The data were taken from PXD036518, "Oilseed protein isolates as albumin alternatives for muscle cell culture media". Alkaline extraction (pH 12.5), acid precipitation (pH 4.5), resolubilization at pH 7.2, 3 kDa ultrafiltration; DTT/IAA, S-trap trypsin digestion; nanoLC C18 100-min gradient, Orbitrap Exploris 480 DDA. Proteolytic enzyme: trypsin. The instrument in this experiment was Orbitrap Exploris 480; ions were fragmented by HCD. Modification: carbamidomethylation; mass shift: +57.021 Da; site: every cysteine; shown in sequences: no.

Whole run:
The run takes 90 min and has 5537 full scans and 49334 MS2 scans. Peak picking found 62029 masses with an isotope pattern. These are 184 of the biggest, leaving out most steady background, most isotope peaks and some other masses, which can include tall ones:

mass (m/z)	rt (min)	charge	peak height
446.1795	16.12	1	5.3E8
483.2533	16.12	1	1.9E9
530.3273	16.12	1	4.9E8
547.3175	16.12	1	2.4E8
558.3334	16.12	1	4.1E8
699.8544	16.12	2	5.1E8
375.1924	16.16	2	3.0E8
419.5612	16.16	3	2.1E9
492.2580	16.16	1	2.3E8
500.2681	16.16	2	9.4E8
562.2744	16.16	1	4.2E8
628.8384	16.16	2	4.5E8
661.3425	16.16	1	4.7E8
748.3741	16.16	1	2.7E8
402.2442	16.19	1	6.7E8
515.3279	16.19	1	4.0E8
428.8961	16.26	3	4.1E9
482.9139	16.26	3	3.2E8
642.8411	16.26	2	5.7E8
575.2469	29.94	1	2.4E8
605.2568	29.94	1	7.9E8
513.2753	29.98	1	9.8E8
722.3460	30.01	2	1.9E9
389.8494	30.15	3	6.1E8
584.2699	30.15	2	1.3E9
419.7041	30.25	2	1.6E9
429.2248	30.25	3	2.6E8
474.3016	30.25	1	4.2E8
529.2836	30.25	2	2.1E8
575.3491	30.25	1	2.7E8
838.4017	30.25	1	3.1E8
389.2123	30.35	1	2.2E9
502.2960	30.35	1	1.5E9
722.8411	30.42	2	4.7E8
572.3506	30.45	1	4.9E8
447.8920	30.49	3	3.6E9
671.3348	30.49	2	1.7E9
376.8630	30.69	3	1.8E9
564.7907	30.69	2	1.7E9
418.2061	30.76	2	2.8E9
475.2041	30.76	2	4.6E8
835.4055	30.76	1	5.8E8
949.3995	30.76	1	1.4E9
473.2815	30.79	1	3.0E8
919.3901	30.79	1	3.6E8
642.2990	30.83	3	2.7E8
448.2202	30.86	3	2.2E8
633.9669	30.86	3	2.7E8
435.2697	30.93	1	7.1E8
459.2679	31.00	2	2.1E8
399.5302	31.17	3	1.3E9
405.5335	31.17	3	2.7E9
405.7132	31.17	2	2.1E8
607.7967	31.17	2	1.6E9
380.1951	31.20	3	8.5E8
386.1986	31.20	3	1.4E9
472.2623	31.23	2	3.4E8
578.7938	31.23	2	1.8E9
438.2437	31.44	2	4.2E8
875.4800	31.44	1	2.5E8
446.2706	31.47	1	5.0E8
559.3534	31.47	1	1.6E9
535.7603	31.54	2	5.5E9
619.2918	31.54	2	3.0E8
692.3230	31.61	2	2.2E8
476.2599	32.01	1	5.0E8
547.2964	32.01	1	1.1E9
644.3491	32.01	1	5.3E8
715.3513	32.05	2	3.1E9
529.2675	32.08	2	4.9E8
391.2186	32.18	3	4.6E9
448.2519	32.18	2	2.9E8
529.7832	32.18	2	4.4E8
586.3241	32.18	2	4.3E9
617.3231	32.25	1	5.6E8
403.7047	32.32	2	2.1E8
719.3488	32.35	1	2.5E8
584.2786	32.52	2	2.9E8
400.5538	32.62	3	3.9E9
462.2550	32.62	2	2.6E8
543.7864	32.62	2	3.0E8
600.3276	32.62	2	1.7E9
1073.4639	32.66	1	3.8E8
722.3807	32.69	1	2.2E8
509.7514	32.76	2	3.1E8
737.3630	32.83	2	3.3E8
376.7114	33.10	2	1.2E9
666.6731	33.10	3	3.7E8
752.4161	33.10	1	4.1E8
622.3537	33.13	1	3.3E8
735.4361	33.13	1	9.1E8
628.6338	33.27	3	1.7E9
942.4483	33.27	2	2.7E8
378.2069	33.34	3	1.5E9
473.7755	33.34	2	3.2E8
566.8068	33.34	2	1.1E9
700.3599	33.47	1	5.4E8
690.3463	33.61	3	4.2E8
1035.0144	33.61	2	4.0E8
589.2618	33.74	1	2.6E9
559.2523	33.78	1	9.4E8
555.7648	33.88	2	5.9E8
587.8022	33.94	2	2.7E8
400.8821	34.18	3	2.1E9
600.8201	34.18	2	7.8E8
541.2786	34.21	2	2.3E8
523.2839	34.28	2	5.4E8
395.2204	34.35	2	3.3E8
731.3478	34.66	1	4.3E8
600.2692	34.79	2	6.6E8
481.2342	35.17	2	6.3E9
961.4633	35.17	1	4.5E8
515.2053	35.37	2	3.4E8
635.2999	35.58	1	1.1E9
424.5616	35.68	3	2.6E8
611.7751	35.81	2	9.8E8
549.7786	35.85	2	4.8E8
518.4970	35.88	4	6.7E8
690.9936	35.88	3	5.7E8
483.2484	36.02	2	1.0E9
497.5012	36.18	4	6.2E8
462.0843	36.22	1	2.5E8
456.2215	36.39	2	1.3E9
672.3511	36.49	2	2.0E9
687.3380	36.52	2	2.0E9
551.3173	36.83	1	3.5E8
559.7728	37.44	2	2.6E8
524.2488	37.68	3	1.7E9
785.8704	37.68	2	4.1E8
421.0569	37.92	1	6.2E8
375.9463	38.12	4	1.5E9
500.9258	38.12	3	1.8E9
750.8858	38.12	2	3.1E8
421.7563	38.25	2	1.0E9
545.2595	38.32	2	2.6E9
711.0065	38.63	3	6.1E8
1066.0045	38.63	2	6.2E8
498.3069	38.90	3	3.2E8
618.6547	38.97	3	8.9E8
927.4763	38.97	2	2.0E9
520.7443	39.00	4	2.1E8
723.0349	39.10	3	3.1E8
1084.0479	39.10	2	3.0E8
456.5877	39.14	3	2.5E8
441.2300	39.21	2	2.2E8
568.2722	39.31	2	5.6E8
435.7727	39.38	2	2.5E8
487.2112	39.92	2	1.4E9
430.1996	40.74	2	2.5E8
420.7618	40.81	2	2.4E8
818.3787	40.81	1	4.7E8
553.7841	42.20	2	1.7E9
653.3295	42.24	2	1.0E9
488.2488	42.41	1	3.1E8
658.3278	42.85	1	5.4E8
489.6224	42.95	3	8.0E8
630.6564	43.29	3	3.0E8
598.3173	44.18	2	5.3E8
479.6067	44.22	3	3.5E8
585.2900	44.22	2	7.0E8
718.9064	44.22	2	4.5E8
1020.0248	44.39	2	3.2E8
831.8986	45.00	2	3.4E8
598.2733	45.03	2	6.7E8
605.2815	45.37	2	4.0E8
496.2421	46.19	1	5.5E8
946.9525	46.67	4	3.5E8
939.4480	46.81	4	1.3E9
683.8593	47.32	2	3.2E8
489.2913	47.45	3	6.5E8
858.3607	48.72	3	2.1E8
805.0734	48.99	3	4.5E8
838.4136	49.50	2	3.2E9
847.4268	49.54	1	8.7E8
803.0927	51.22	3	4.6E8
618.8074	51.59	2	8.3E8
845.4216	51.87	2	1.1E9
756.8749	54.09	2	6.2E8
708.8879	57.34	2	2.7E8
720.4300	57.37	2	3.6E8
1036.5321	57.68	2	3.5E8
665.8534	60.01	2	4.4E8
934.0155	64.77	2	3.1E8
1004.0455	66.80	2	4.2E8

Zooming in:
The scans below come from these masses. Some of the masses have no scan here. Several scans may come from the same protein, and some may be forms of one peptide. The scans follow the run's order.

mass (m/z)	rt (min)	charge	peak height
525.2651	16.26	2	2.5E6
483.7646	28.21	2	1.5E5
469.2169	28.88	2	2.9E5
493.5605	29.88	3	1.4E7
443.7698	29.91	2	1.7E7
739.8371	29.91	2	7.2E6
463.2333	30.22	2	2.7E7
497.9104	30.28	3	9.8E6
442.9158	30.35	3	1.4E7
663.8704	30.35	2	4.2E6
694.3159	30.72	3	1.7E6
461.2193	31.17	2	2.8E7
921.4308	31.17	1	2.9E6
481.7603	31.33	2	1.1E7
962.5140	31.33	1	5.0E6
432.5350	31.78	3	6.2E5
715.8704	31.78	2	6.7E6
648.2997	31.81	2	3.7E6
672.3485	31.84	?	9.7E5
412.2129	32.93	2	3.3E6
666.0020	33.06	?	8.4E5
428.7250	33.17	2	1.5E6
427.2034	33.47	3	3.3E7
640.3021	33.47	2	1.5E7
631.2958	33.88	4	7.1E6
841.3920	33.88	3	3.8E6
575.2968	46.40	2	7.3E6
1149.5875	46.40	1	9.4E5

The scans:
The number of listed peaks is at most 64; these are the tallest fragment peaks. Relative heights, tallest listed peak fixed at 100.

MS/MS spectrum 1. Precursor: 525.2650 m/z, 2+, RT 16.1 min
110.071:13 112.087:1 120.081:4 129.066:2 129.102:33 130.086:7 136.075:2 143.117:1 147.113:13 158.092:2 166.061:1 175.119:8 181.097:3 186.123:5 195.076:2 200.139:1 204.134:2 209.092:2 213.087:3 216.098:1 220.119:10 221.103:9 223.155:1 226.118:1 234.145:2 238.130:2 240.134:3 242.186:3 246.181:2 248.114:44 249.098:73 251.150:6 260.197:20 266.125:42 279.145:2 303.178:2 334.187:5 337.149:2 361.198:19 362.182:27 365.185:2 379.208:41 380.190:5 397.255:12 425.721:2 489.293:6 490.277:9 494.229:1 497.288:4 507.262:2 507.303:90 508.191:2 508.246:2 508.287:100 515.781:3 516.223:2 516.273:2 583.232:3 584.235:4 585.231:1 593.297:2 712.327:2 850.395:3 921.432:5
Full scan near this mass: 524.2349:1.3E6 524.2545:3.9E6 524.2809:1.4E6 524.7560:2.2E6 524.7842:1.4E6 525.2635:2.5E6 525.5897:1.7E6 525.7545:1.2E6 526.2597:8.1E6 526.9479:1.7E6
Fragment assignments: 129.10 y1-H2O, 130.09 y1-NH3, 147.11 y1, 200.14 b2, 220.12 b5-H2O++, 234.15 y2, 240.13 b3-NH3, 365.19 y3, 494.23 y4, 593.30 y5, 850.40 y8, 921.43 y9
Interpretation: KAGEAVEMSK
How sure: good
Protein: hypothetical protein (DARMORV10_C04P69790.1, A0A816K7S8)

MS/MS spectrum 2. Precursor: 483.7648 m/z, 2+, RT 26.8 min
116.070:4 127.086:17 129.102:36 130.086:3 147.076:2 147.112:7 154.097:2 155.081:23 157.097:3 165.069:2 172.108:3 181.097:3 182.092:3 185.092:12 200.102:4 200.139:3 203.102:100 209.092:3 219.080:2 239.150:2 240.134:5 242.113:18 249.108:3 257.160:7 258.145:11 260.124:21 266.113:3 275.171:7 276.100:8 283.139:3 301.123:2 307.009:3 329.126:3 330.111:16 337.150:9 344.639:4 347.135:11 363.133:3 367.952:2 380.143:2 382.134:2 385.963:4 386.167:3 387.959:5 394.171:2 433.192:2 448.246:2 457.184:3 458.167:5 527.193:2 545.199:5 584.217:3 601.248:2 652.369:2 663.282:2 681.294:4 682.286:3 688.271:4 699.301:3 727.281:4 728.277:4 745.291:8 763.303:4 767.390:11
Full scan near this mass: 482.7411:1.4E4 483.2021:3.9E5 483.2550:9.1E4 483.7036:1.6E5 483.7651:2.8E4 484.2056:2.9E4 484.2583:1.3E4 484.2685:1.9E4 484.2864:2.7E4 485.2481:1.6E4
Fragment assignments: 129.10 y1-H2O, 130.09 y1-NH3, 147.11 y1, 200.14 b2, 257.16 y2-H2O, 258.15 y2-NH3, 275.17 y2, 448.25 y7++, 652.37 y5, 767.39 y6
Interpretation: AKDYTLQK
How sure: good
Protein: hypothetical protein (DARMORV10_C04P69790.1, A0A816K7S8)

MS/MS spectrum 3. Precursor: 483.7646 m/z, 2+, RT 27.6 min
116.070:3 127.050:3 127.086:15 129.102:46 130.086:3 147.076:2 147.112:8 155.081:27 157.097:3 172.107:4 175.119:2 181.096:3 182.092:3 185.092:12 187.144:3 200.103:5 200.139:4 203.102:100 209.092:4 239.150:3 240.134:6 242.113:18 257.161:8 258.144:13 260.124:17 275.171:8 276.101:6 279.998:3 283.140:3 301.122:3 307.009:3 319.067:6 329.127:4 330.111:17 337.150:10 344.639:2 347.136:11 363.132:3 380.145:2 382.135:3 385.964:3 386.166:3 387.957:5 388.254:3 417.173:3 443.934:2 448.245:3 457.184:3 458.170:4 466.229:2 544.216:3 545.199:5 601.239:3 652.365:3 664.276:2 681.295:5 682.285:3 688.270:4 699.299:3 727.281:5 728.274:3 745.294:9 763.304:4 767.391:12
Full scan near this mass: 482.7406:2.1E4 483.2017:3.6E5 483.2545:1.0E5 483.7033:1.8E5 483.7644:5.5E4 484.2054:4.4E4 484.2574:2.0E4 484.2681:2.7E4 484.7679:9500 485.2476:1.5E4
Same precursor as scan 2. Shared peaks include scan 2's b2, y1, y2, y5, y6 and y7++.
Fragment assignments: 129.10 y1-H2O, 130.09 y1-NH3, 147.11 y1, 200.14 b2, 257.16 y2-H2O, 258.14 y2-NH3, 275.17 y2, 388.25 y3, 448.25 y7++, 652.37 y5, 767.39 y6
Interpretation: AKDYTLQK
How sure: good
Protein: hypothetical protein (DARMORV10_C04P69790.1, A0A816K7S8)

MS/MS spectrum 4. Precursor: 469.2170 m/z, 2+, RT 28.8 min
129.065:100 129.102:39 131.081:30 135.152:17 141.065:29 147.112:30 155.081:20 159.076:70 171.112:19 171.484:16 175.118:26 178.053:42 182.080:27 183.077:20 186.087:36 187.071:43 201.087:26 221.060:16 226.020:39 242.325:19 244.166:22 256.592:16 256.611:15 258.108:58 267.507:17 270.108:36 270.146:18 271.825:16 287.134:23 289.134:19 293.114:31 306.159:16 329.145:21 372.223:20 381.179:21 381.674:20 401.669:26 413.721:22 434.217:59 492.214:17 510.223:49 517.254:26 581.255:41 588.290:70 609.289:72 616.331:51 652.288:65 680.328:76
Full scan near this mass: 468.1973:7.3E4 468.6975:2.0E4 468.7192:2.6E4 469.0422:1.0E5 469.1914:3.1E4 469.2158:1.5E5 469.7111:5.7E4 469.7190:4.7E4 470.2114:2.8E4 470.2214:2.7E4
Fragment assignments: 129.07 b2, 129.10 y1-H2O, 147.11 y1, 258.11 b3, 329.15 b4, 381.18 y3, 492.21 y4-H2O, 510.22 y4, 609.29 y5, 616.33 y6-CH4SO, 680.33 y6
Interpretation: AGEAVEM(+15.99)SK
How sure: firm
Protein: hypothetical protein (DARMORV10_C04P69790.1, A0A816K7S8)

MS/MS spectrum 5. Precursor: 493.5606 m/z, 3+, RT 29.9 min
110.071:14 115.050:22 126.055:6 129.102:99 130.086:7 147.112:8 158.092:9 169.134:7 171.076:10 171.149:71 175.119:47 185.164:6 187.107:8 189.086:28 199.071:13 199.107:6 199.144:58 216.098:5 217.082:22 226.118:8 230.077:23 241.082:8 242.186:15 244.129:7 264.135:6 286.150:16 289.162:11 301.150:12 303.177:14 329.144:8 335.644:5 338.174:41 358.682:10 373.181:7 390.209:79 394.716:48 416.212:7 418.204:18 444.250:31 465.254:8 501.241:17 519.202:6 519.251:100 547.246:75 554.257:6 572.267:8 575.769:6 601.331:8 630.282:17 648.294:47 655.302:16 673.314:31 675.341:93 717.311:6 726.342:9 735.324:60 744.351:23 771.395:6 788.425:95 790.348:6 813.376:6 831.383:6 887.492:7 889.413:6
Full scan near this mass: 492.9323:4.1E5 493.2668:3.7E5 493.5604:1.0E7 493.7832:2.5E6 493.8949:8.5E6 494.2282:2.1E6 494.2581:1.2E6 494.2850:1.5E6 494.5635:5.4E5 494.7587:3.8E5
Fragment assignments: 115.05 b2, 158.09 y1-NH3, 175.12 y1, 230.08 b3, 286.15 y2-NH3, 301.15 a4, 303.18 y2, 329.14 b4, 373.18 y3-NH3, 390.21 y3, 416.21 int(KDTA), 501.24 y4-H2O, 519.25 y4, 554.26 b6-H2O, 572.27 b6, 575.77 y10++, 630.28 y5-H2O, 648.29 y5, 655.30 b7-H2O, 673.31 b7, 717.31 y6-H2O, 726.34 b8-H2O, 735.32 y6, 744.35 b8, 813.38 b9-H2O, 831.38 b9
Interpretation: GGDVKDTASEESQR
How sure: firm
Protein: hypothetical protein (DARMORV10_C04P69790.1, A0A816K7S8)

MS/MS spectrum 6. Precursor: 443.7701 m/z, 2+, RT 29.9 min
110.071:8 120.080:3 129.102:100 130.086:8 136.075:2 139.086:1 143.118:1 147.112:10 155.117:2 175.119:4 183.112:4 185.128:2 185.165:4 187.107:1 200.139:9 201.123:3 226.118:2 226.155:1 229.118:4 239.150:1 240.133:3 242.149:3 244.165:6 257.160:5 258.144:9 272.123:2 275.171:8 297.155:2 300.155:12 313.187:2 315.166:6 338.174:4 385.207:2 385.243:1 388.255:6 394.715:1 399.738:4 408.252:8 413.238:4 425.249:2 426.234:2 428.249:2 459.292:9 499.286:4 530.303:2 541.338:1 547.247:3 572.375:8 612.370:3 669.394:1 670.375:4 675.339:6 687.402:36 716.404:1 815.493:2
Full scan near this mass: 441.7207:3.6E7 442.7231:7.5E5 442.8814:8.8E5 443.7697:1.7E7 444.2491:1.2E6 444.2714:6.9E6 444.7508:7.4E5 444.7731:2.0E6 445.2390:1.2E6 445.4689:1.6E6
Fragment assignments: 129.10 y1-H2O, 130.09 y1-NH3, 147.11 y1, 183.11 b2-NH3, 185.13 int(LA), 200.14 b2, 201.12 int(DL-CO), 229.12 int(DL), 242.15 int(LQ), 257.16 y2-H2O, 258.14 y2-NH3, 275.17 y2, 297.16 b3-H2O, 300.16 int(DLA), 313.19 int(ALQ), 315.17 b3, 388.26 y3, 399.74 y7-NH3++, 408.25 y7++, 413.24 int(DLAL), 428.25 b4, 459.29 y4, 499.29 b5, 572.38 y5, 612.37 b6, 669.39 y6-H2O, 670.38 y6-NH3, 687.40 y6, 815.49 y7
Interpretation: AKDLALQK
How sure: tentative
Alternative assignments: AKDIALQK (tentative)
The I/L forms fit the peaks equally well.
Protein: hypothetical protein (DARMORV10_C04P69790.1, A0A816K7S8)

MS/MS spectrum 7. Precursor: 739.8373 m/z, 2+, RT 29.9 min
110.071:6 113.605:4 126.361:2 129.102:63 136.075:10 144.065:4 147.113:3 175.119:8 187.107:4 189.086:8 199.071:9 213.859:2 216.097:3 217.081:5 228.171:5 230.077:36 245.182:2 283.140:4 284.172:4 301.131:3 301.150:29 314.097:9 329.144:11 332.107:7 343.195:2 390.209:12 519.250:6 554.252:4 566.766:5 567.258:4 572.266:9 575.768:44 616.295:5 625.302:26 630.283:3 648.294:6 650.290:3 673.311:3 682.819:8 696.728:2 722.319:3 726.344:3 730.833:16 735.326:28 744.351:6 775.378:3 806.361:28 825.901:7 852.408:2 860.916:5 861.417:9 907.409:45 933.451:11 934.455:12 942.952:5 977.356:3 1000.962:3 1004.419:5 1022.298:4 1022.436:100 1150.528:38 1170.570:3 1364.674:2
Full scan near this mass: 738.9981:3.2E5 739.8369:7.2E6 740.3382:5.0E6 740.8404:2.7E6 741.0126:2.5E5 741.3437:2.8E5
Same neutral mass as scan 5, in a different charge state and at about the same time. Recurring here: scan 5's b7, b8, y1, y3, y4, y5, y6 and y10++.
Fragment assignments: 175.12 y1, 189.09 int(DT-CO), 199.07 int(DT-H2O), 216.10 int(SQ), 217.08 int(DT), 228.17 int(VK), 230.08 b3, 301.15 a4, 329.14 b4, 343.20 int(DVK), 390.21 y3, 519.25 y4, 554.25 b6-H2O, 566.77 y10-H2O++, 567.26 y10-NH3++, 572.27 b6, 575.77 y10++, 616.30 y11-H2O++, 625.30 y11++, 630.28 y5-H2O, 648.29 y5, 673.31 b7, 682.82 y12++, 726.34 b8-H2O, 730.83 p-H2O++, 735.33 y6, 744.35 b8, 806.36 y7, 907.41 y8, 1004.42 y9-H2O, 1022.44 y9, 1150.53 y10
Interpretation: GGDVKDTASEESQR
How sure: firm
Protein: hypothetical protein (DARMORV10_C04P69790.1, A0A816K7S8)

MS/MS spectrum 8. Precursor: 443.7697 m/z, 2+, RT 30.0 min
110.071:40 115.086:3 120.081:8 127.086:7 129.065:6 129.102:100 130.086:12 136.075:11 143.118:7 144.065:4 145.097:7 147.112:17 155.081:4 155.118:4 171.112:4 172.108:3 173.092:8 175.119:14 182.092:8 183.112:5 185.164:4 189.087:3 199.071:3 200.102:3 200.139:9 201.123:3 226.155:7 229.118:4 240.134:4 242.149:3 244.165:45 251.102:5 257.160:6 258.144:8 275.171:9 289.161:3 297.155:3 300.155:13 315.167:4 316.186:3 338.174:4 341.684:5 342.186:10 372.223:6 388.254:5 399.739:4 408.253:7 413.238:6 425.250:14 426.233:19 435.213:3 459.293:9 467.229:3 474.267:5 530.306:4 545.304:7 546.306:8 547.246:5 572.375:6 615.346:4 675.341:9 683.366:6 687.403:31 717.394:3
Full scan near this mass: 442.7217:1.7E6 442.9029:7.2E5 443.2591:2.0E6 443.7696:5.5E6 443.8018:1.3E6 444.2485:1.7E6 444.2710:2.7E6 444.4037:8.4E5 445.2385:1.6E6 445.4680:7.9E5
Fragment assignments: 129.10 y1-H2O, 130.09 y1-NH3, 147.11 y1, 183.11 b2-NH3, 200.14 b2, 257.16 y2-H2O, 258.14 y2-NH3, 275.17 y2, 297.16 b3-H2O, 300.16 int(DLA), 315.17 b3, 388.25 y3, 399.74 y7-NH3++, 408.25 y7++, 413.24 int(DLAL), 459.29 y4, 572.38 y5, 687.40 y6
Interpretation: AKDLALQK
How sure: tentative
Alternative assignments: AKDIALQK (tentative)
The I/L forms fit the peaks equally well.
Protein: hypothetical protein (DARMORV10_C04P69790.1, A0A816K7S8)

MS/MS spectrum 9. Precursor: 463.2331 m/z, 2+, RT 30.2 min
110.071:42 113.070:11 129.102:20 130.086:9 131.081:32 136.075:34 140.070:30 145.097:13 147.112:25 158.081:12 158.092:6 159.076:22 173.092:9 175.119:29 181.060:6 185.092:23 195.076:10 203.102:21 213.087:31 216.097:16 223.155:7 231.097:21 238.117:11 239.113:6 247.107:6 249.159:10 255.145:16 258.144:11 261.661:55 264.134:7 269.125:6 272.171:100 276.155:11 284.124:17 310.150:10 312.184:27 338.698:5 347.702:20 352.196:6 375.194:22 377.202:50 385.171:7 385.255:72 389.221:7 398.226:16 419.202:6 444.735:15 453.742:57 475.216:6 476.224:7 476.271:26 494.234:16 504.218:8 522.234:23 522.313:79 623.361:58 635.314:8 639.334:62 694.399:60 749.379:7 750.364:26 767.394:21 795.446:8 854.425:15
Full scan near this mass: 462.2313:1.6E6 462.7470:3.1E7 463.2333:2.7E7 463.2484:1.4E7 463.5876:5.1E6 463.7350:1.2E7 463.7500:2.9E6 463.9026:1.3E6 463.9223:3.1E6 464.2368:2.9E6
Fragment assignments: 129.10 y1-H2O, 130.09 y1-NH3, 131.08 a2, 136.08 immonium Y, 147.11 y1, 159.08 b2, 258.14 y2-H2O, 269.13 b3-H2O, 276.16 y2, 375.19 y6-H2O++, 377.20 y3, 419.20 y7-NH3++, 476.27 y4, 639.33 y5, 749.38 y6-H2O, 750.36 y6-NH3, 767.39 y6, 854.43 y7
Interpretation: ASQYVTEK
How sure: firm
Protein: hypothetical protein (DARMORV10_C04P69790.1, A0A816K7S8)

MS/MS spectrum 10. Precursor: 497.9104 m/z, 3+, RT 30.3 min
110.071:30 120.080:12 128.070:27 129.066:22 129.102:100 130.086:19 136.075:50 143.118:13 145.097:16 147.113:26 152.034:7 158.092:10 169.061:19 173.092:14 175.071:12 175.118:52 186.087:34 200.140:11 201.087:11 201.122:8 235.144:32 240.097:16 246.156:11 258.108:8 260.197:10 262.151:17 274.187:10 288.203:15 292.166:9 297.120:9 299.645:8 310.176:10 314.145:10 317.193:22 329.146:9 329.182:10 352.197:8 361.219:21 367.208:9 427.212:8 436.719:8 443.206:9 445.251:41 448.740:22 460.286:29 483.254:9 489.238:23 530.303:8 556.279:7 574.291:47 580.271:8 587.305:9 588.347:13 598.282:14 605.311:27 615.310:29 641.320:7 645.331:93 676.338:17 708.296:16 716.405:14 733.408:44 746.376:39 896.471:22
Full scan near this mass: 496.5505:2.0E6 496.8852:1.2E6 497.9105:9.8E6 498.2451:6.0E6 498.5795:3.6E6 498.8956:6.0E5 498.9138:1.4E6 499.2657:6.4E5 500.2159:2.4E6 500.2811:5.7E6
Fragment assignments: 158.09 y1-NH3, 175.12 y1, 200.14 b2, 246.16 y2, 299.65 b6-NH3++, 317.19 y3, 329.15 int(AEQ), 329.18 b3, 445.25 y4, 483.25 b5-H2O, 556.28 y5-H2O, 574.29 y5, 598.28 b6-NH3, 615.31 b6, 645.33 y6, 746.38 y7
Interpretation: AKETANMTAEQAAR
How sure: firm
Protein: hypothetical protein (DARMORV10_C04P69790.1, A0A816K7S8)

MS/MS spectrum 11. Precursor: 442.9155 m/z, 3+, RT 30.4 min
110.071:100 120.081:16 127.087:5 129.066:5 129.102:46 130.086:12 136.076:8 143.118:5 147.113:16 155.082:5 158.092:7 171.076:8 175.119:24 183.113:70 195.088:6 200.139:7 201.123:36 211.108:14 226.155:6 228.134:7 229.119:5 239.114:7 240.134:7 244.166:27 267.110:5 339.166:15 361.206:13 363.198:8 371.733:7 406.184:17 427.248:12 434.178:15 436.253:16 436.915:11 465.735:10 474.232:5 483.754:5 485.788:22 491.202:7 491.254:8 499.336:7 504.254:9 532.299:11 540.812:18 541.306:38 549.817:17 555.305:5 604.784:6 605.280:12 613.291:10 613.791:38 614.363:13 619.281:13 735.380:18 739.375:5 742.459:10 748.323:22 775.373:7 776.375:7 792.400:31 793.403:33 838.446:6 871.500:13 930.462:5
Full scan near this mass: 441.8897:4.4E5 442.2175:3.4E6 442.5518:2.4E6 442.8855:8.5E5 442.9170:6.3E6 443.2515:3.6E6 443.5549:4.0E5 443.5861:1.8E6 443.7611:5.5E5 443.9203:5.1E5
Fragment assignments: 129.10 y1-H2O, 130.09 y1-NH3, 147.11 y1, 201.12 a2, 211.11 b2-H2O, 226.16 y2-H2O, 229.12 b2, 244.17 y2, 339.17 b3-H2O, 371.73 y6++, 427.25 y7-H2O++, 436.25 y7++, 436.92 p-H2O+++, 483.75 b8-H2O++, 485.79 y8++, 499.34 y4, 540.81 y9-H2O++, 541.31 y9-NH3++, 549.82 y9++, 614.36 y5, 742.46 y6, 871.50 y7
Interpretation: EVQVEKDRVPK
How sure: firm
Protein: hypothetical protein (DARMORV10_C04P69790.1, A0A816K7S8)

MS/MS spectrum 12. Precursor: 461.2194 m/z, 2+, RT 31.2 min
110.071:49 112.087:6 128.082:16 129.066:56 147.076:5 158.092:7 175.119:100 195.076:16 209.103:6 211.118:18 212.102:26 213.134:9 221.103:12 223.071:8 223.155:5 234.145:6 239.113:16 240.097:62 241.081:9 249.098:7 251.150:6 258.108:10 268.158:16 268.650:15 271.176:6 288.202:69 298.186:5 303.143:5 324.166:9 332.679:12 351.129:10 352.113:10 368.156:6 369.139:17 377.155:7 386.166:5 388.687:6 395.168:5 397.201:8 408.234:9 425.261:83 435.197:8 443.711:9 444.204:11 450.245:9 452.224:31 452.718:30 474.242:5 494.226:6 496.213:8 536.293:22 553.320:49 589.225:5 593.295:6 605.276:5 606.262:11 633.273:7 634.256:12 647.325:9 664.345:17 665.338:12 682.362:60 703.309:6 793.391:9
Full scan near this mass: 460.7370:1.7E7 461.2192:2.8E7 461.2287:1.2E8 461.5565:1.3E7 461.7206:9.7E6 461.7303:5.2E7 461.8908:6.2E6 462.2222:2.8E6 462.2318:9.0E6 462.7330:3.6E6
Compared with scan 4, the neutral mass is about 16.00 Da lighter. The peaks in common include that scan's b2 and b3. Moved by the same mass: that scan's y4 to 494.23, y5 to 593.30.
Fragment assignments: 129.07 b2, 234.15 y2, 240.10 b3-H2O, 258.11 b3, 494.23 y4, 593.30 y5
Interpretation: AGEAVEMSK
How sure: good
Protein: hypothetical protein (DARMORV10_C04P69790.1, A0A816K7S8)

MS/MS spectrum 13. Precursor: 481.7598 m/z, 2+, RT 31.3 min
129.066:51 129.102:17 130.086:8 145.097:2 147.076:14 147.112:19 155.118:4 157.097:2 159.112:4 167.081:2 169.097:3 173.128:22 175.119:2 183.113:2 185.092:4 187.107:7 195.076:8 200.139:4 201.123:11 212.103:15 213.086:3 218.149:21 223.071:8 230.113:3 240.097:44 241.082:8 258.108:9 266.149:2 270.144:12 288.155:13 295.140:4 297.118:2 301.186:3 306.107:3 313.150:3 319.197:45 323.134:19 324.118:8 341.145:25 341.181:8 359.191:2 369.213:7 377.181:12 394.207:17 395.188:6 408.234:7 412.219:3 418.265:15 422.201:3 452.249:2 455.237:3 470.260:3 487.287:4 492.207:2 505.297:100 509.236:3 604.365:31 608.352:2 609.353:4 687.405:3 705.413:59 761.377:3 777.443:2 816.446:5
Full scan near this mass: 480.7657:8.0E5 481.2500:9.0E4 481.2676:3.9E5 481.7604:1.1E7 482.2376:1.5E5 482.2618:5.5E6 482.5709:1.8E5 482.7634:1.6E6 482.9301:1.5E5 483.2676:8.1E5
Fragment assignments: 129.10 y1-H2O, 130.09 y1-NH3, 147.11 y1, 159.11 int(VS-CO), 169.10 int(VS-H2O), 187.11 int(VS), 200.14 y2-H2O, 201.12 y2-NH3, 218.15 y2, 230.11 a2, 240.10 b2-H2O, 241.08 b2-NH3, 258.11 b2, 270.14 int(TVS-H2O), 288.16 int(TVS), 301.19 y3-H2O, 319.20 y3, 341.15 b3-H2O, 359.19 int(SVTA), 408.23 y8-H2O++, 418.27 y4, 487.29 y5-H2O, 505.30 y5, 604.37 y6, 687.41 y7-H2O, 705.41 y7, 816.45 y8-NH3
Interpretation: EQTVSVTAK
How sure: firm
Protein: hypothetical protein (DARMORV10_C04P69790.1, A0A816K7S8)

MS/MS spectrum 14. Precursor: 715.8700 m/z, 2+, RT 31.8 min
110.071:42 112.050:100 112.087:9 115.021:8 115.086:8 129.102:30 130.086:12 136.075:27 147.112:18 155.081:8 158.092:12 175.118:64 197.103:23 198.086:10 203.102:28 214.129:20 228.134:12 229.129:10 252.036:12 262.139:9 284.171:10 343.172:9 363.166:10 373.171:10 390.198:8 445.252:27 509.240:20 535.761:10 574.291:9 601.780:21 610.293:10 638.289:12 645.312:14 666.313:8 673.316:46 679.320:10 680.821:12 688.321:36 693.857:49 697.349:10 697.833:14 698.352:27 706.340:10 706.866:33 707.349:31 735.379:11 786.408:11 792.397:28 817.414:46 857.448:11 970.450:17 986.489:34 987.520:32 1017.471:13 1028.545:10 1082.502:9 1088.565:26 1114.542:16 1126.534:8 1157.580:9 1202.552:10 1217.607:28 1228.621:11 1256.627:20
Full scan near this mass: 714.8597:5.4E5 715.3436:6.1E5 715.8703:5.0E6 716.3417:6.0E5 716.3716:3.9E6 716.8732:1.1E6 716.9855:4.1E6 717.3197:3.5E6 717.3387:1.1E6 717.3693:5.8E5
Fragment assignments: 112.09 immonium R-NH3, 158.09 y1-NH3, 175.12 y1, 197.10 b2-NH3, 214.13 b2, 229.13 y2-NH3, 343.17 b3, 373.17 int(TAAE), 445.25 y4, 574.29 y5, 698.35 b7-NH3, 706.87 p-H2O++, 707.35 p-NH3++, 786.41 b8, 817.41 y8, 857.45 b9, 986.49 b10, 987.52 y10, 1088.57 y11, 1114.54 b11, 1217.61 y12, 1228.62 a13, 1256.63 b13
Interpretation: GRETGITAAEQAAR
How sure: firm
Protein: hypothetical protein (DARMORV10_C04P69790.1, A0A816K7S8)

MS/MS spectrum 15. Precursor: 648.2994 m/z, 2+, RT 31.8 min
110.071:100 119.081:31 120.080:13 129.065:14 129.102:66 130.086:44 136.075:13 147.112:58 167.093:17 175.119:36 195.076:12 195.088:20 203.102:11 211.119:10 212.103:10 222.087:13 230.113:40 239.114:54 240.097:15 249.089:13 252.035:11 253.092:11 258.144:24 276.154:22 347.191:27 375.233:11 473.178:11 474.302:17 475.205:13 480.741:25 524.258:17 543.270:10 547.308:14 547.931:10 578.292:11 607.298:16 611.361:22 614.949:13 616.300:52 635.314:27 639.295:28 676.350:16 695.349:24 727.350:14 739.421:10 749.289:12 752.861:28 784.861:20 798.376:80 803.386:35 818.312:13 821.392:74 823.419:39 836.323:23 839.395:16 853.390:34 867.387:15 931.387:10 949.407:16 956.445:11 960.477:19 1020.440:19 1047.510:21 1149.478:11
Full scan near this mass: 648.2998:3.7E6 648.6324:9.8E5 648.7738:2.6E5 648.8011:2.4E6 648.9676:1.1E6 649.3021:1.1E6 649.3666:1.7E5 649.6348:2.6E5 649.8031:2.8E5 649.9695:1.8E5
Fragment assignments: 110.07 immonium H, 120.08 immonium F, 129.10 y1-H2O, 130.09 y1-NH3, 147.11 y1, 249.09 b2, 258.14 y2-H2O, 276.15 y2, 347.19 y3, 473.18 b4, 475.21 b8++, 480.74 y8++, 524.26 y9++, 547.31 y5, 616.30 p-CH4SO++, 639.30 p-H2O++, 676.35 y6, 749.29 b6, 818.31 b7-H2O, 823.42 y7, 836.32 b7, 931.39 b8-H2O, 949.41 b8, 956.45 b9-CH4SO, 960.48 y8, 1020.44 b9, 1047.51 y9, 1149.48 b10
Interpretation: M(+15.99)TSHFESIAEK
How sure: firm
Protein: hypothetical protein (DARMORV10_C04P69790.1, A0A816K7S8)

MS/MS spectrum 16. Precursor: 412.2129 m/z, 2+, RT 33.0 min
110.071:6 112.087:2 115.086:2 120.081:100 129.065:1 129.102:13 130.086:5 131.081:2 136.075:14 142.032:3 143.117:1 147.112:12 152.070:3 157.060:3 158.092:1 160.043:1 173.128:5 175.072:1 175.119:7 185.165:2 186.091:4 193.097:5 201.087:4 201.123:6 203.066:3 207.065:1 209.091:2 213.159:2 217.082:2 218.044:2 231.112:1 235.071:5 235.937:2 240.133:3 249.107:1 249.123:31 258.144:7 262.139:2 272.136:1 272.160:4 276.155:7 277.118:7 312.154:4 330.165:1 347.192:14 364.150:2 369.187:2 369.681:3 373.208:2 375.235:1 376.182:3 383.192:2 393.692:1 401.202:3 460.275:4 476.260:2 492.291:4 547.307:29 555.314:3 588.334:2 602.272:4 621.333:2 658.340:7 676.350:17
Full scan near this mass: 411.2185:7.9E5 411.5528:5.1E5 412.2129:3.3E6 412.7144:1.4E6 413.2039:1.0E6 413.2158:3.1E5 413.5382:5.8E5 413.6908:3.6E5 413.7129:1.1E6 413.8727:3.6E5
Compared with scan 15, this peptide measures about 472.17 Da lighter. The peaks in common include that scan's y1, y2, y3, y5 and y6. Shifted by that mass: that scan's b6 to 277.12 (b2 here), b7 to 364.15 (b3 here).
Fragment assignments: 120.08 immonium F, 129.10 y1-H2O, 130.09 y1-NH3, 147.11 y1, 173.13 int(SI-CO), 201.09 int(AE), 201.12 int(SI), 217.08 int(ES), 249.12 a2, 258.14 y2-H2O, 272.16 int(SIA), 276.16 y2, 277.12 b2, 330.17 y3-NH3, 347.19 y3, 364.15 b3, 401.20 int(ESIA), 460.28 y4, 547.31 y5, 658.34 y6-H2O, 676.35 y6
Interpretation: FESIAEK
How sure: firm
Protein: hypothetical protein (DARMORV10_C04P69790.1, A0A816K7S8)

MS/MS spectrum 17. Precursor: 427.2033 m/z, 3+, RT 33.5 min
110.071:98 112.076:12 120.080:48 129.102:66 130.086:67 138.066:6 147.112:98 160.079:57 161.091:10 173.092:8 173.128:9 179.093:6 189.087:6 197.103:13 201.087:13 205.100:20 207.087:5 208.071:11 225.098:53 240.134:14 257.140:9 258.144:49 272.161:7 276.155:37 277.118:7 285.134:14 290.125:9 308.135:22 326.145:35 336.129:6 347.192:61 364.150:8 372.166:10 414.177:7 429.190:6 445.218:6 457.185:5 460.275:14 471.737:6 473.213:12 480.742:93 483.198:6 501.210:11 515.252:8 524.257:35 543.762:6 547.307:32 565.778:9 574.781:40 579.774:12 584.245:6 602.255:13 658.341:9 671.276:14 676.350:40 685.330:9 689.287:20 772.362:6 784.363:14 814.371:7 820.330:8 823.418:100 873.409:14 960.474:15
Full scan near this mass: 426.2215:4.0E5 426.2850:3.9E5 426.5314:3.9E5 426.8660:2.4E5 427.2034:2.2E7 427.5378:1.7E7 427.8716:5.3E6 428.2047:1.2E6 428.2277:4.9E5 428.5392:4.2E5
Compared with scan 15, this peptide measures about 16.00 Da lighter. The peaks in common include scan 15's y2, y3, y5, y6, y7, y8, y8++ and y9++. Moved by the same mass: that scan's b4 to 457.19, b7 to 820.33.
Fragment assignments: 110.07 immonium H, 120.08 immonium F, 129.10 y1-H2O, 130.09 y1-NH3, 147.11 y1, 161.09 int(TS-CO), 173.09 int(AE-CO), 189.09 int(TS), 197.10 int(SH-CO), 201.09 int(AE), 205.10 a2, 207.09 int(SH-H2O), 225.10 int(SH), 257.14 int(HF-CO), 258.14 y2-H2O, 272.16 int(SIA), 276.16 y2, 277.12 int(FE), 285.13 int(HF), 308.14 int(TSH-H2O), 326.15 int(TSH), 347.19 y3, 364.15 int(FES), 372.17 int(SHF), 414.18 int(HFE), 429.19 a4, 457.19 b4, 460.28 y4, 471.74 y8-H2O++, 473.21 int(TSHF), 480.74 y8++, 501.21 int(SHFE), 515.25 y9-H2O++, 524.26 y9++, 547.31 y5, 565.78 y10-H2O++, 574.78 y10++, 658.34 y6-H2O, 676.35 y6, 820.33 b7, 823.42 y7, 960.47 y8
Interpretation: MTSHFESIAEK
How sure: firm
Protein: hypothetical protein (DARMORV10_C04P69790.1, A0A816K7S8)

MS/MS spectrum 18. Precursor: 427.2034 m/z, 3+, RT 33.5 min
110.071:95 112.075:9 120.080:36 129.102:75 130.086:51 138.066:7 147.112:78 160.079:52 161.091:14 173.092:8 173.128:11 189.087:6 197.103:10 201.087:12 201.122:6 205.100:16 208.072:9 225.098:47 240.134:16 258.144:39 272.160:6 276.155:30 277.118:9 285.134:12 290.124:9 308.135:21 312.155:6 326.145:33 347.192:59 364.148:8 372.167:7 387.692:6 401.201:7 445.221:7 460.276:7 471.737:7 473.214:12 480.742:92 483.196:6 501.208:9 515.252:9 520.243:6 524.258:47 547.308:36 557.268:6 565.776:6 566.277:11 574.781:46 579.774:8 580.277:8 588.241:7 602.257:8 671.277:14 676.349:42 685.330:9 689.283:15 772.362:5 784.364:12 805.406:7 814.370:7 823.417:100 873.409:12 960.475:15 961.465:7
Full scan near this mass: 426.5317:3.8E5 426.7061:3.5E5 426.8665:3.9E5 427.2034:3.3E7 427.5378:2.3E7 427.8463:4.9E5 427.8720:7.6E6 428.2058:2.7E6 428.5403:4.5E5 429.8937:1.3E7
The same precursor as scan 17 and at about the same time. Recurring here: that scan's y4, y5, y6, y7, y8, y8++, y9++ and y10++.
Fragment assignments: 110.07 immonium H, 120.08 immonium F, 129.10 y1-H2O, 130.09 y1-NH3, 147.11 y1, 161.09 int(TS-CO), 173.09 int(AE-CO), 173.13 int(SI-CO), 189.09 int(TS), 197.10 int(SH-CO), 201.09 int(AE), 201.12 int(SI), 205.10 a2, 225.10 int(SH), 258.14 y2-H2O, 272.16 int(SIA), 276.16 y2, 277.12 int(FE), 285.13 int(HF), 308.14 int(TSH-H2O), 326.15 int(TSH), 347.19 y3, 364.15 int(FES), 372.17 int(SHF), 401.20 int(ESIA), 460.28 y4, 471.74 y8-H2O++, 473.21 int(TSHF), 480.74 y8++, 501.21 int(SHFE), 515.25 y9-H2O++, 524.26 y9++, 547.31 y5, 565.78 y10-H2O++, 574.78 y10++, 676.35 y6, 805.41 y7-H2O, 823.42 y7, 960.48 y8
Interpretation: MTSHFESIAEK
How sure: firm
Protein: hypothetical protein (DARMORV10_C04P69790.1, A0A816K7S8)

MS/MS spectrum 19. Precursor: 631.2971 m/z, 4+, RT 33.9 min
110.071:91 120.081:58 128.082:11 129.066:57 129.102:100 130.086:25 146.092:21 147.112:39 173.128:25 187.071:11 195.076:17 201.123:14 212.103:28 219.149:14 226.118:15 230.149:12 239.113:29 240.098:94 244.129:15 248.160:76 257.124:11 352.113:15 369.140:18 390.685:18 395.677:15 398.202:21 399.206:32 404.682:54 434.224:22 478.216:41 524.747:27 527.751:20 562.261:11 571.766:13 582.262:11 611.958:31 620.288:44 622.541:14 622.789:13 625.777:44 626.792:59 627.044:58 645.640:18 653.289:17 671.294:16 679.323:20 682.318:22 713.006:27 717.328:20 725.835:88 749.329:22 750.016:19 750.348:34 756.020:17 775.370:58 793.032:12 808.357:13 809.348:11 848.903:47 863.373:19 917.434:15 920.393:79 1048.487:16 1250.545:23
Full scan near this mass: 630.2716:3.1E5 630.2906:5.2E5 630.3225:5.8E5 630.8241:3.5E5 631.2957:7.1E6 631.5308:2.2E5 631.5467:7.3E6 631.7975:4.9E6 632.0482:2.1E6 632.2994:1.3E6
Fragment assignments: 110.07 immonium H, 120.08 immonium F, 129.10 y1-H2O, 130.09 y1-NH3, 147.11 y1, 173.13 int(SL-CO), 187.07 int(EG), 201.12 int(SL), 230.15 y2-H2O, 239.11 b2-H2O, 240.10 b2-NH3, 244.13 int(DK), 248.16 y2, 257.12 b2, 369.14 b3-NH3, 404.68 b7-H2O++, 434.22 y4, 478.22 b8-H2O++, 524.75 y10++, 527.75 b9-H2O++, 582.26 y11++, 611.96 y17+++, 620.29 y6, 625.78 y12++, 626.79 p-H2O++++, 627.04 p-NH3++++, 645.64 y18+++, 671.29 b6-H2O, 679.32 y19+++, 682.32 y13++, 713.01 y20+++, 717.33 y14-NH3++, 725.84 y14++, 749.33 y7, 756.02 y21+++, 775.37 y15++, 808.36 b7-H2O, 809.35 b7-NH3, 848.90 y16++, 863.37 y8, 917.43 y17++, 920.39 y9, 1048.49 y10, 1250.55 y12
Interpretation: QQETTTHFVSLSDKGNEGEGETK
How sure: firm
Protein: hypothetical protein (DARMORV10_C04P69790.1, A0A816K7S8)

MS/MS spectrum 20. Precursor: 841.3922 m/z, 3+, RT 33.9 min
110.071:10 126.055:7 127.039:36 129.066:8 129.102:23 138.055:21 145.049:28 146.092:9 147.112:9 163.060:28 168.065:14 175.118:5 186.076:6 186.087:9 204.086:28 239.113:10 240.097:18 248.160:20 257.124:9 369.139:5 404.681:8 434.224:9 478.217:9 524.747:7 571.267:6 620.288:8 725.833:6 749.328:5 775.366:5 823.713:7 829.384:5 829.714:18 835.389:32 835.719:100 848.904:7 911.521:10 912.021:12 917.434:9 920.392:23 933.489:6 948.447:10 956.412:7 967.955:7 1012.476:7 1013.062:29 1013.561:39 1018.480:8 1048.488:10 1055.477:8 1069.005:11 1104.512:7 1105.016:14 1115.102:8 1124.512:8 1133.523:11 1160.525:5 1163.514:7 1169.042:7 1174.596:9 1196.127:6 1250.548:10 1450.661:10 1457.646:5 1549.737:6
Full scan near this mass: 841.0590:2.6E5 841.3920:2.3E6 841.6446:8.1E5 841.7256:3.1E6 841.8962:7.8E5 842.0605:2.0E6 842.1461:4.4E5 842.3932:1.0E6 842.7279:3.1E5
Same neutral mass as scan 19, at another charge and at about the same time. Shared peaks include scan 19's y9, y10, y10++, y12, y14++, y15++, y16++ and y17++.
Fragment assignments: 110.07 immonium H, 129.10 y1-H2O, 147.11 y1, 239.11 b2-H2O, 240.10 b2-NH3, 248.16 y2, 257.12 b2, 369.14 b3-NH3, 404.68 b7-H2O++, 434.22 y4, 478.22 b8-H2O++, 524.75 y10++, 571.27 b10-H2O++, 620.29 y6, 725.83 y14++, 749.33 y7, 775.37 y15++, 835.39 p-H2O+++, 835.72 p-NH3+++, 848.90 y16++, 917.43 y17++, 920.39 y9, 956.41 b8-NH3, 967.96 y18++, 1018.48 y19++, 1048.49 y10, 1055.48 b9-NH3, 1069.01 y20++, 1124.51 y21-H2O++, 1133.52 y21++, 1163.51 y11, 1250.55 y12, 1450.66 y14, 1457.65 b13-NH3, 1549.74 y15
Interpretation: QQETTTHFVSLSDKGNEGEGETK
How sure: firm
Protein: hypothetical protein (DARMORV10_C04P69790.1, A0A816K7S8)

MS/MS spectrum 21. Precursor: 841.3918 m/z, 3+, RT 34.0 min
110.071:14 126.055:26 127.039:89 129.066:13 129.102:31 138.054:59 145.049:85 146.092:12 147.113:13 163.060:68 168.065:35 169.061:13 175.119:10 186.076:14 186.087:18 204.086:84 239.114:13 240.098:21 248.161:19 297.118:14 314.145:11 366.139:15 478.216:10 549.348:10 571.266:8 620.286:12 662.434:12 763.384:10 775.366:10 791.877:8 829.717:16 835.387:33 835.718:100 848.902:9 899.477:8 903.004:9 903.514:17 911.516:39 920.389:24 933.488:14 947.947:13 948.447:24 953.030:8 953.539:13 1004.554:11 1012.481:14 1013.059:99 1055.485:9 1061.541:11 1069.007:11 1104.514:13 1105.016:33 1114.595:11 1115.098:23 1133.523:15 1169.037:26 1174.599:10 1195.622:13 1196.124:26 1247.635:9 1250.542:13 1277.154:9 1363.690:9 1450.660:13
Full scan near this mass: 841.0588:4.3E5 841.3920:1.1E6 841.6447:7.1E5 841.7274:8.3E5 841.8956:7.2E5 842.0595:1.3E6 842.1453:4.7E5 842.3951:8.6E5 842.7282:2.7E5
The same precursor as scan 20 and at about the same time. Recurring here: scan 20's y6, y9, y12, y14, y15++, y16++, y20++ and y21++.
Fragment assignments: 110.07 immonium H, 129.10 y1-H2O, 147.11 y1, 239.11 b2-H2O, 240.10 b2-NH3, 248.16 y2, 478.22 b8-H2O++, 571.27 b10-H2O++, 620.29 y6, 775.37 y15++, 835.39 p-H2O+++, 835.72 p-NH3+++, 848.90 y16++, 920.39 y9, 1055.49 b9-NH3, 1069.01 y20++, 1133.52 y21++, 1250.54 y12, 1450.66 y14
Interpretation: QQETTTHFVSLSDKGNEGEGETK
How sure: good
Protein: hypothetical protein (DARMORV10_C04P69790.1, A0A816K7S8)

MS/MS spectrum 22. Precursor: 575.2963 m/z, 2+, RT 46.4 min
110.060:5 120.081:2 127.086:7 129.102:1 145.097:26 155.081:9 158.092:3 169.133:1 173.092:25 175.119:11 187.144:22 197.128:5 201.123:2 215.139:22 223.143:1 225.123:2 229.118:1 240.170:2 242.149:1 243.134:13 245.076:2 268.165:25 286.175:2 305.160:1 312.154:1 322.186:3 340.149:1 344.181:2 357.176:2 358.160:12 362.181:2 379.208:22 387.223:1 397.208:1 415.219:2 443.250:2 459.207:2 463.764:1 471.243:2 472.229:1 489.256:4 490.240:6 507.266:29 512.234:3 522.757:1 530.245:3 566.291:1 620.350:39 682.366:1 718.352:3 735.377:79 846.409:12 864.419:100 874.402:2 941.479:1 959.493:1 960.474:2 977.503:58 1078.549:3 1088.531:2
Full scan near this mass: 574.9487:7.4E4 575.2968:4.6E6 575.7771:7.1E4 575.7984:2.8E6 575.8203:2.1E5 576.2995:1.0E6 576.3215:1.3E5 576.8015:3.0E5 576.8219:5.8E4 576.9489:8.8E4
Fragment assignments: 120.08 immonium F, 145.10 a2, 155.08 b2-H2O, 158.09 y1-NH3, 173.09 b2, 175.12 y1, 187.14 int(TL-CO), 197.13 int(TL-H2O), 201.12 int(DI-CO), 215.14 int(TL), 225.12 int(LE-H2O), 229.12 int(DI), 242.15 int(IQ), 243.13 int(LE), 245.08 int(ED), 268.17 b3-H2O, 286.18 b3, 305.16 y2-NH3, 322.19 y2, 340.15 int(LED-H2O), 344.18 int(TLE), 357.18 int(DIQ), 358.16 int(LED), 362.18 y3-NH3, 379.21 y3, 387.22 a4, 397.21 b4-H2O, 415.22 b4, 459.21 int(TLED), 471.24 int(LEDI), 489.26 y8++, 490.24 y4-NH3, 507.27 y4, 512.23 b5-H2O, 530.25 b5, 566.29 p-H2O++, 620.35 y5, 718.35 y6-NH3, 735.38 y6, 846.41 y7-H2O, 864.42 y7, 959.49 y8-H2O, 960.47 y8-NH3, 977.50 y8, 1078.55 y9
Interpretation: ATLEDIQGFR
How sure: firm
Protein: hypothetical protein (DARMORV10_C04P69790.1, A0A816K7S8)

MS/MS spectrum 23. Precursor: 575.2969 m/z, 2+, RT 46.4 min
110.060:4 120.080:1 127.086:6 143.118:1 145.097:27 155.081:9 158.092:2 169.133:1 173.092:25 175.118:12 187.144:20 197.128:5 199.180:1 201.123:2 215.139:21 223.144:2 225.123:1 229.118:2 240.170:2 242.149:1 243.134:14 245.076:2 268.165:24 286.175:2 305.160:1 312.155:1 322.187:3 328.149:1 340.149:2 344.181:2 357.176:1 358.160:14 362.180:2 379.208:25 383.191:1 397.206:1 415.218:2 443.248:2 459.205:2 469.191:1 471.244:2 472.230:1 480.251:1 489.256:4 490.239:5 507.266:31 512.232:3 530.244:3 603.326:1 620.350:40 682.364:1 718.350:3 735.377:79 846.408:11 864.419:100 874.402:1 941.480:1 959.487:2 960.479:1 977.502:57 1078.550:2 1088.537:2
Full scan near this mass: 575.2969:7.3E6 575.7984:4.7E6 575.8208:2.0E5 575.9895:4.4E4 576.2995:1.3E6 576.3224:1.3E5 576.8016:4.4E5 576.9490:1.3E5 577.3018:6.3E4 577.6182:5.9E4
Same precursor as scan 22 and at about the same time. Recurring here: that scan's y3, y4, y5, y6, y7, y8, y8++ and y9.
Fragment assignments: 120.08 immonium F, 145.10 a2, 155.08 b2-H2O, 158.09 y1-NH3, 173.09 b2, 175.12 y1, 187.14 int(TL-CO), 197.13 int(TL-H2O), 201.12 int(DI-CO), 215.14 int(TL), 225.12 int(LE-H2O), 229.12 int(DI), 242.15 int(IQ), 243.13 int(LE), 245.08 int(ED), 268.17 b3-H2O, 286.18 b3, 305.16 y2-NH3, 322.19 y2, 340.15 int(LED-H2O), 344.18 int(TLE), 357.18 int(DIQ), 358.16 int(LED), 362.18 y3-NH3, 379.21 y3, 397.21 b4-H2O, 415.22 b4, 459.21 int(TLED), 471.24 int(LEDI), 480.25 y8-H2O++, 489.26 y8++, 490.24 y4-NH3, 507.27 y4, 512.23 b5-H2O, 530.24 b5, 603.33 y5-NH3, 620.35 y5, 718.35 y6-NH3, 735.38 y6, 846.41 y7-H2O, 864.42 y7, 959.49 y8-H2O, 960.48 y8-NH3, 977.50 y8, 1078.55 y9
Interpretation: ATLEDIQGFR
How sure: firm
Protein: hypothetical protein (DARMORV10_C04P69790.1, A0A816K7S8)

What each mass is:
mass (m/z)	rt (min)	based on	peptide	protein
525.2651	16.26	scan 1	KAGEAVEMSK	hypothetical protein (A0A816K7S8)
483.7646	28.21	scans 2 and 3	AKDYTLQK	hypothetical protein (A0A816K7S8)
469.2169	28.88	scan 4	AGEAVEM(+15.99)SK	hypothetical protein (A0A816K7S8)
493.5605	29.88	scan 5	GGDVKDTASEESQR	hypothetical protein (A0A816K7S8)
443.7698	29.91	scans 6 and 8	AKDLALQK (I or L uncertain)	hypothetical protein (A0A816K7S8)
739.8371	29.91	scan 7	GGDVKDTASEESQR	hypothetical protein (A0A816K7S8)
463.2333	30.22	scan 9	ASQYVTEK	hypothetical protein (A0A816K7S8)
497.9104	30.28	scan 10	AKETANMTAEQAAR	hypothetical protein (A0A816K7S8)
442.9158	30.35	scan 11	EVQVEKDRVPK	hypothetical protein (A0A816K7S8)
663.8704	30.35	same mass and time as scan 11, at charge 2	EVQVEKDRVPK	hypothetical protein (A0A816K7S8)
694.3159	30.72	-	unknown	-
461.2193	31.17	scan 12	AGEAVEMSK	hypothetical protein (A0A816K7S8)
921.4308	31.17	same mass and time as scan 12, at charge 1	AGEAVEMSK	hypothetical protein (A0A816K7S8)
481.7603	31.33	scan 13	EQTVSVTAK	hypothetical protein (A0A816K7S8)
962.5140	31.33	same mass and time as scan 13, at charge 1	EQTVSVTAK	hypothetical protein (A0A816K7S8)
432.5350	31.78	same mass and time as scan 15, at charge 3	M(+15.99)TSHFESIAEK	hypothetical protein (A0A816K7S8)
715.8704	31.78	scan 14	GRETGITAAEQAAR	hypothetical protein (A0A816K7S8)
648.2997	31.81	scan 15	M(+15.99)TSHFESIAEK	hypothetical protein (A0A816K7S8)
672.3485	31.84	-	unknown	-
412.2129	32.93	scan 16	FESIAEK	hypothetical protein (A0A816K7S8)
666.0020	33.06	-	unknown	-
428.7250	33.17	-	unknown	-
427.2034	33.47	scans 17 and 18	MTSHFESIAEK	hypothetical protein (A0A816K7S8)
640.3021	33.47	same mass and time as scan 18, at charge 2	MTSHFESIAEK	hypothetical protein (A0A816K7S8)
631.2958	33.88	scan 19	QQETTTHFVSLSDKGNEGEGETK	hypothetical protein (A0A816K7S8)
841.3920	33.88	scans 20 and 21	QQETTTHFVSLSDKGNEGEGETK	hypothetical protein (A0A816K7S8)
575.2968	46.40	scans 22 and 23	ATLEDIQGFR	hypothetical protein (A0A816K7S8)
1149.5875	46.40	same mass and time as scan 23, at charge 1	ATLEDIQGFR	hypothetical protein (A0A816K7S8)

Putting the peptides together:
- Scans 1, 2, 3, 4, 5, 6, 7, 8, 9, 10, 11, 12, 13, 14, 15, 16, 17, 18, 19, 20, 21, 22 and 23: 14 peptides of hypothetical protein (DARMORV10_C04P69790.1, A0A816K7S8). These scans cover residues 16-37, 46-68, 102-111, 262-275, 335-348, 375-396, 411-418, 433-440, 457-465 and 473-482 of its 735 residues.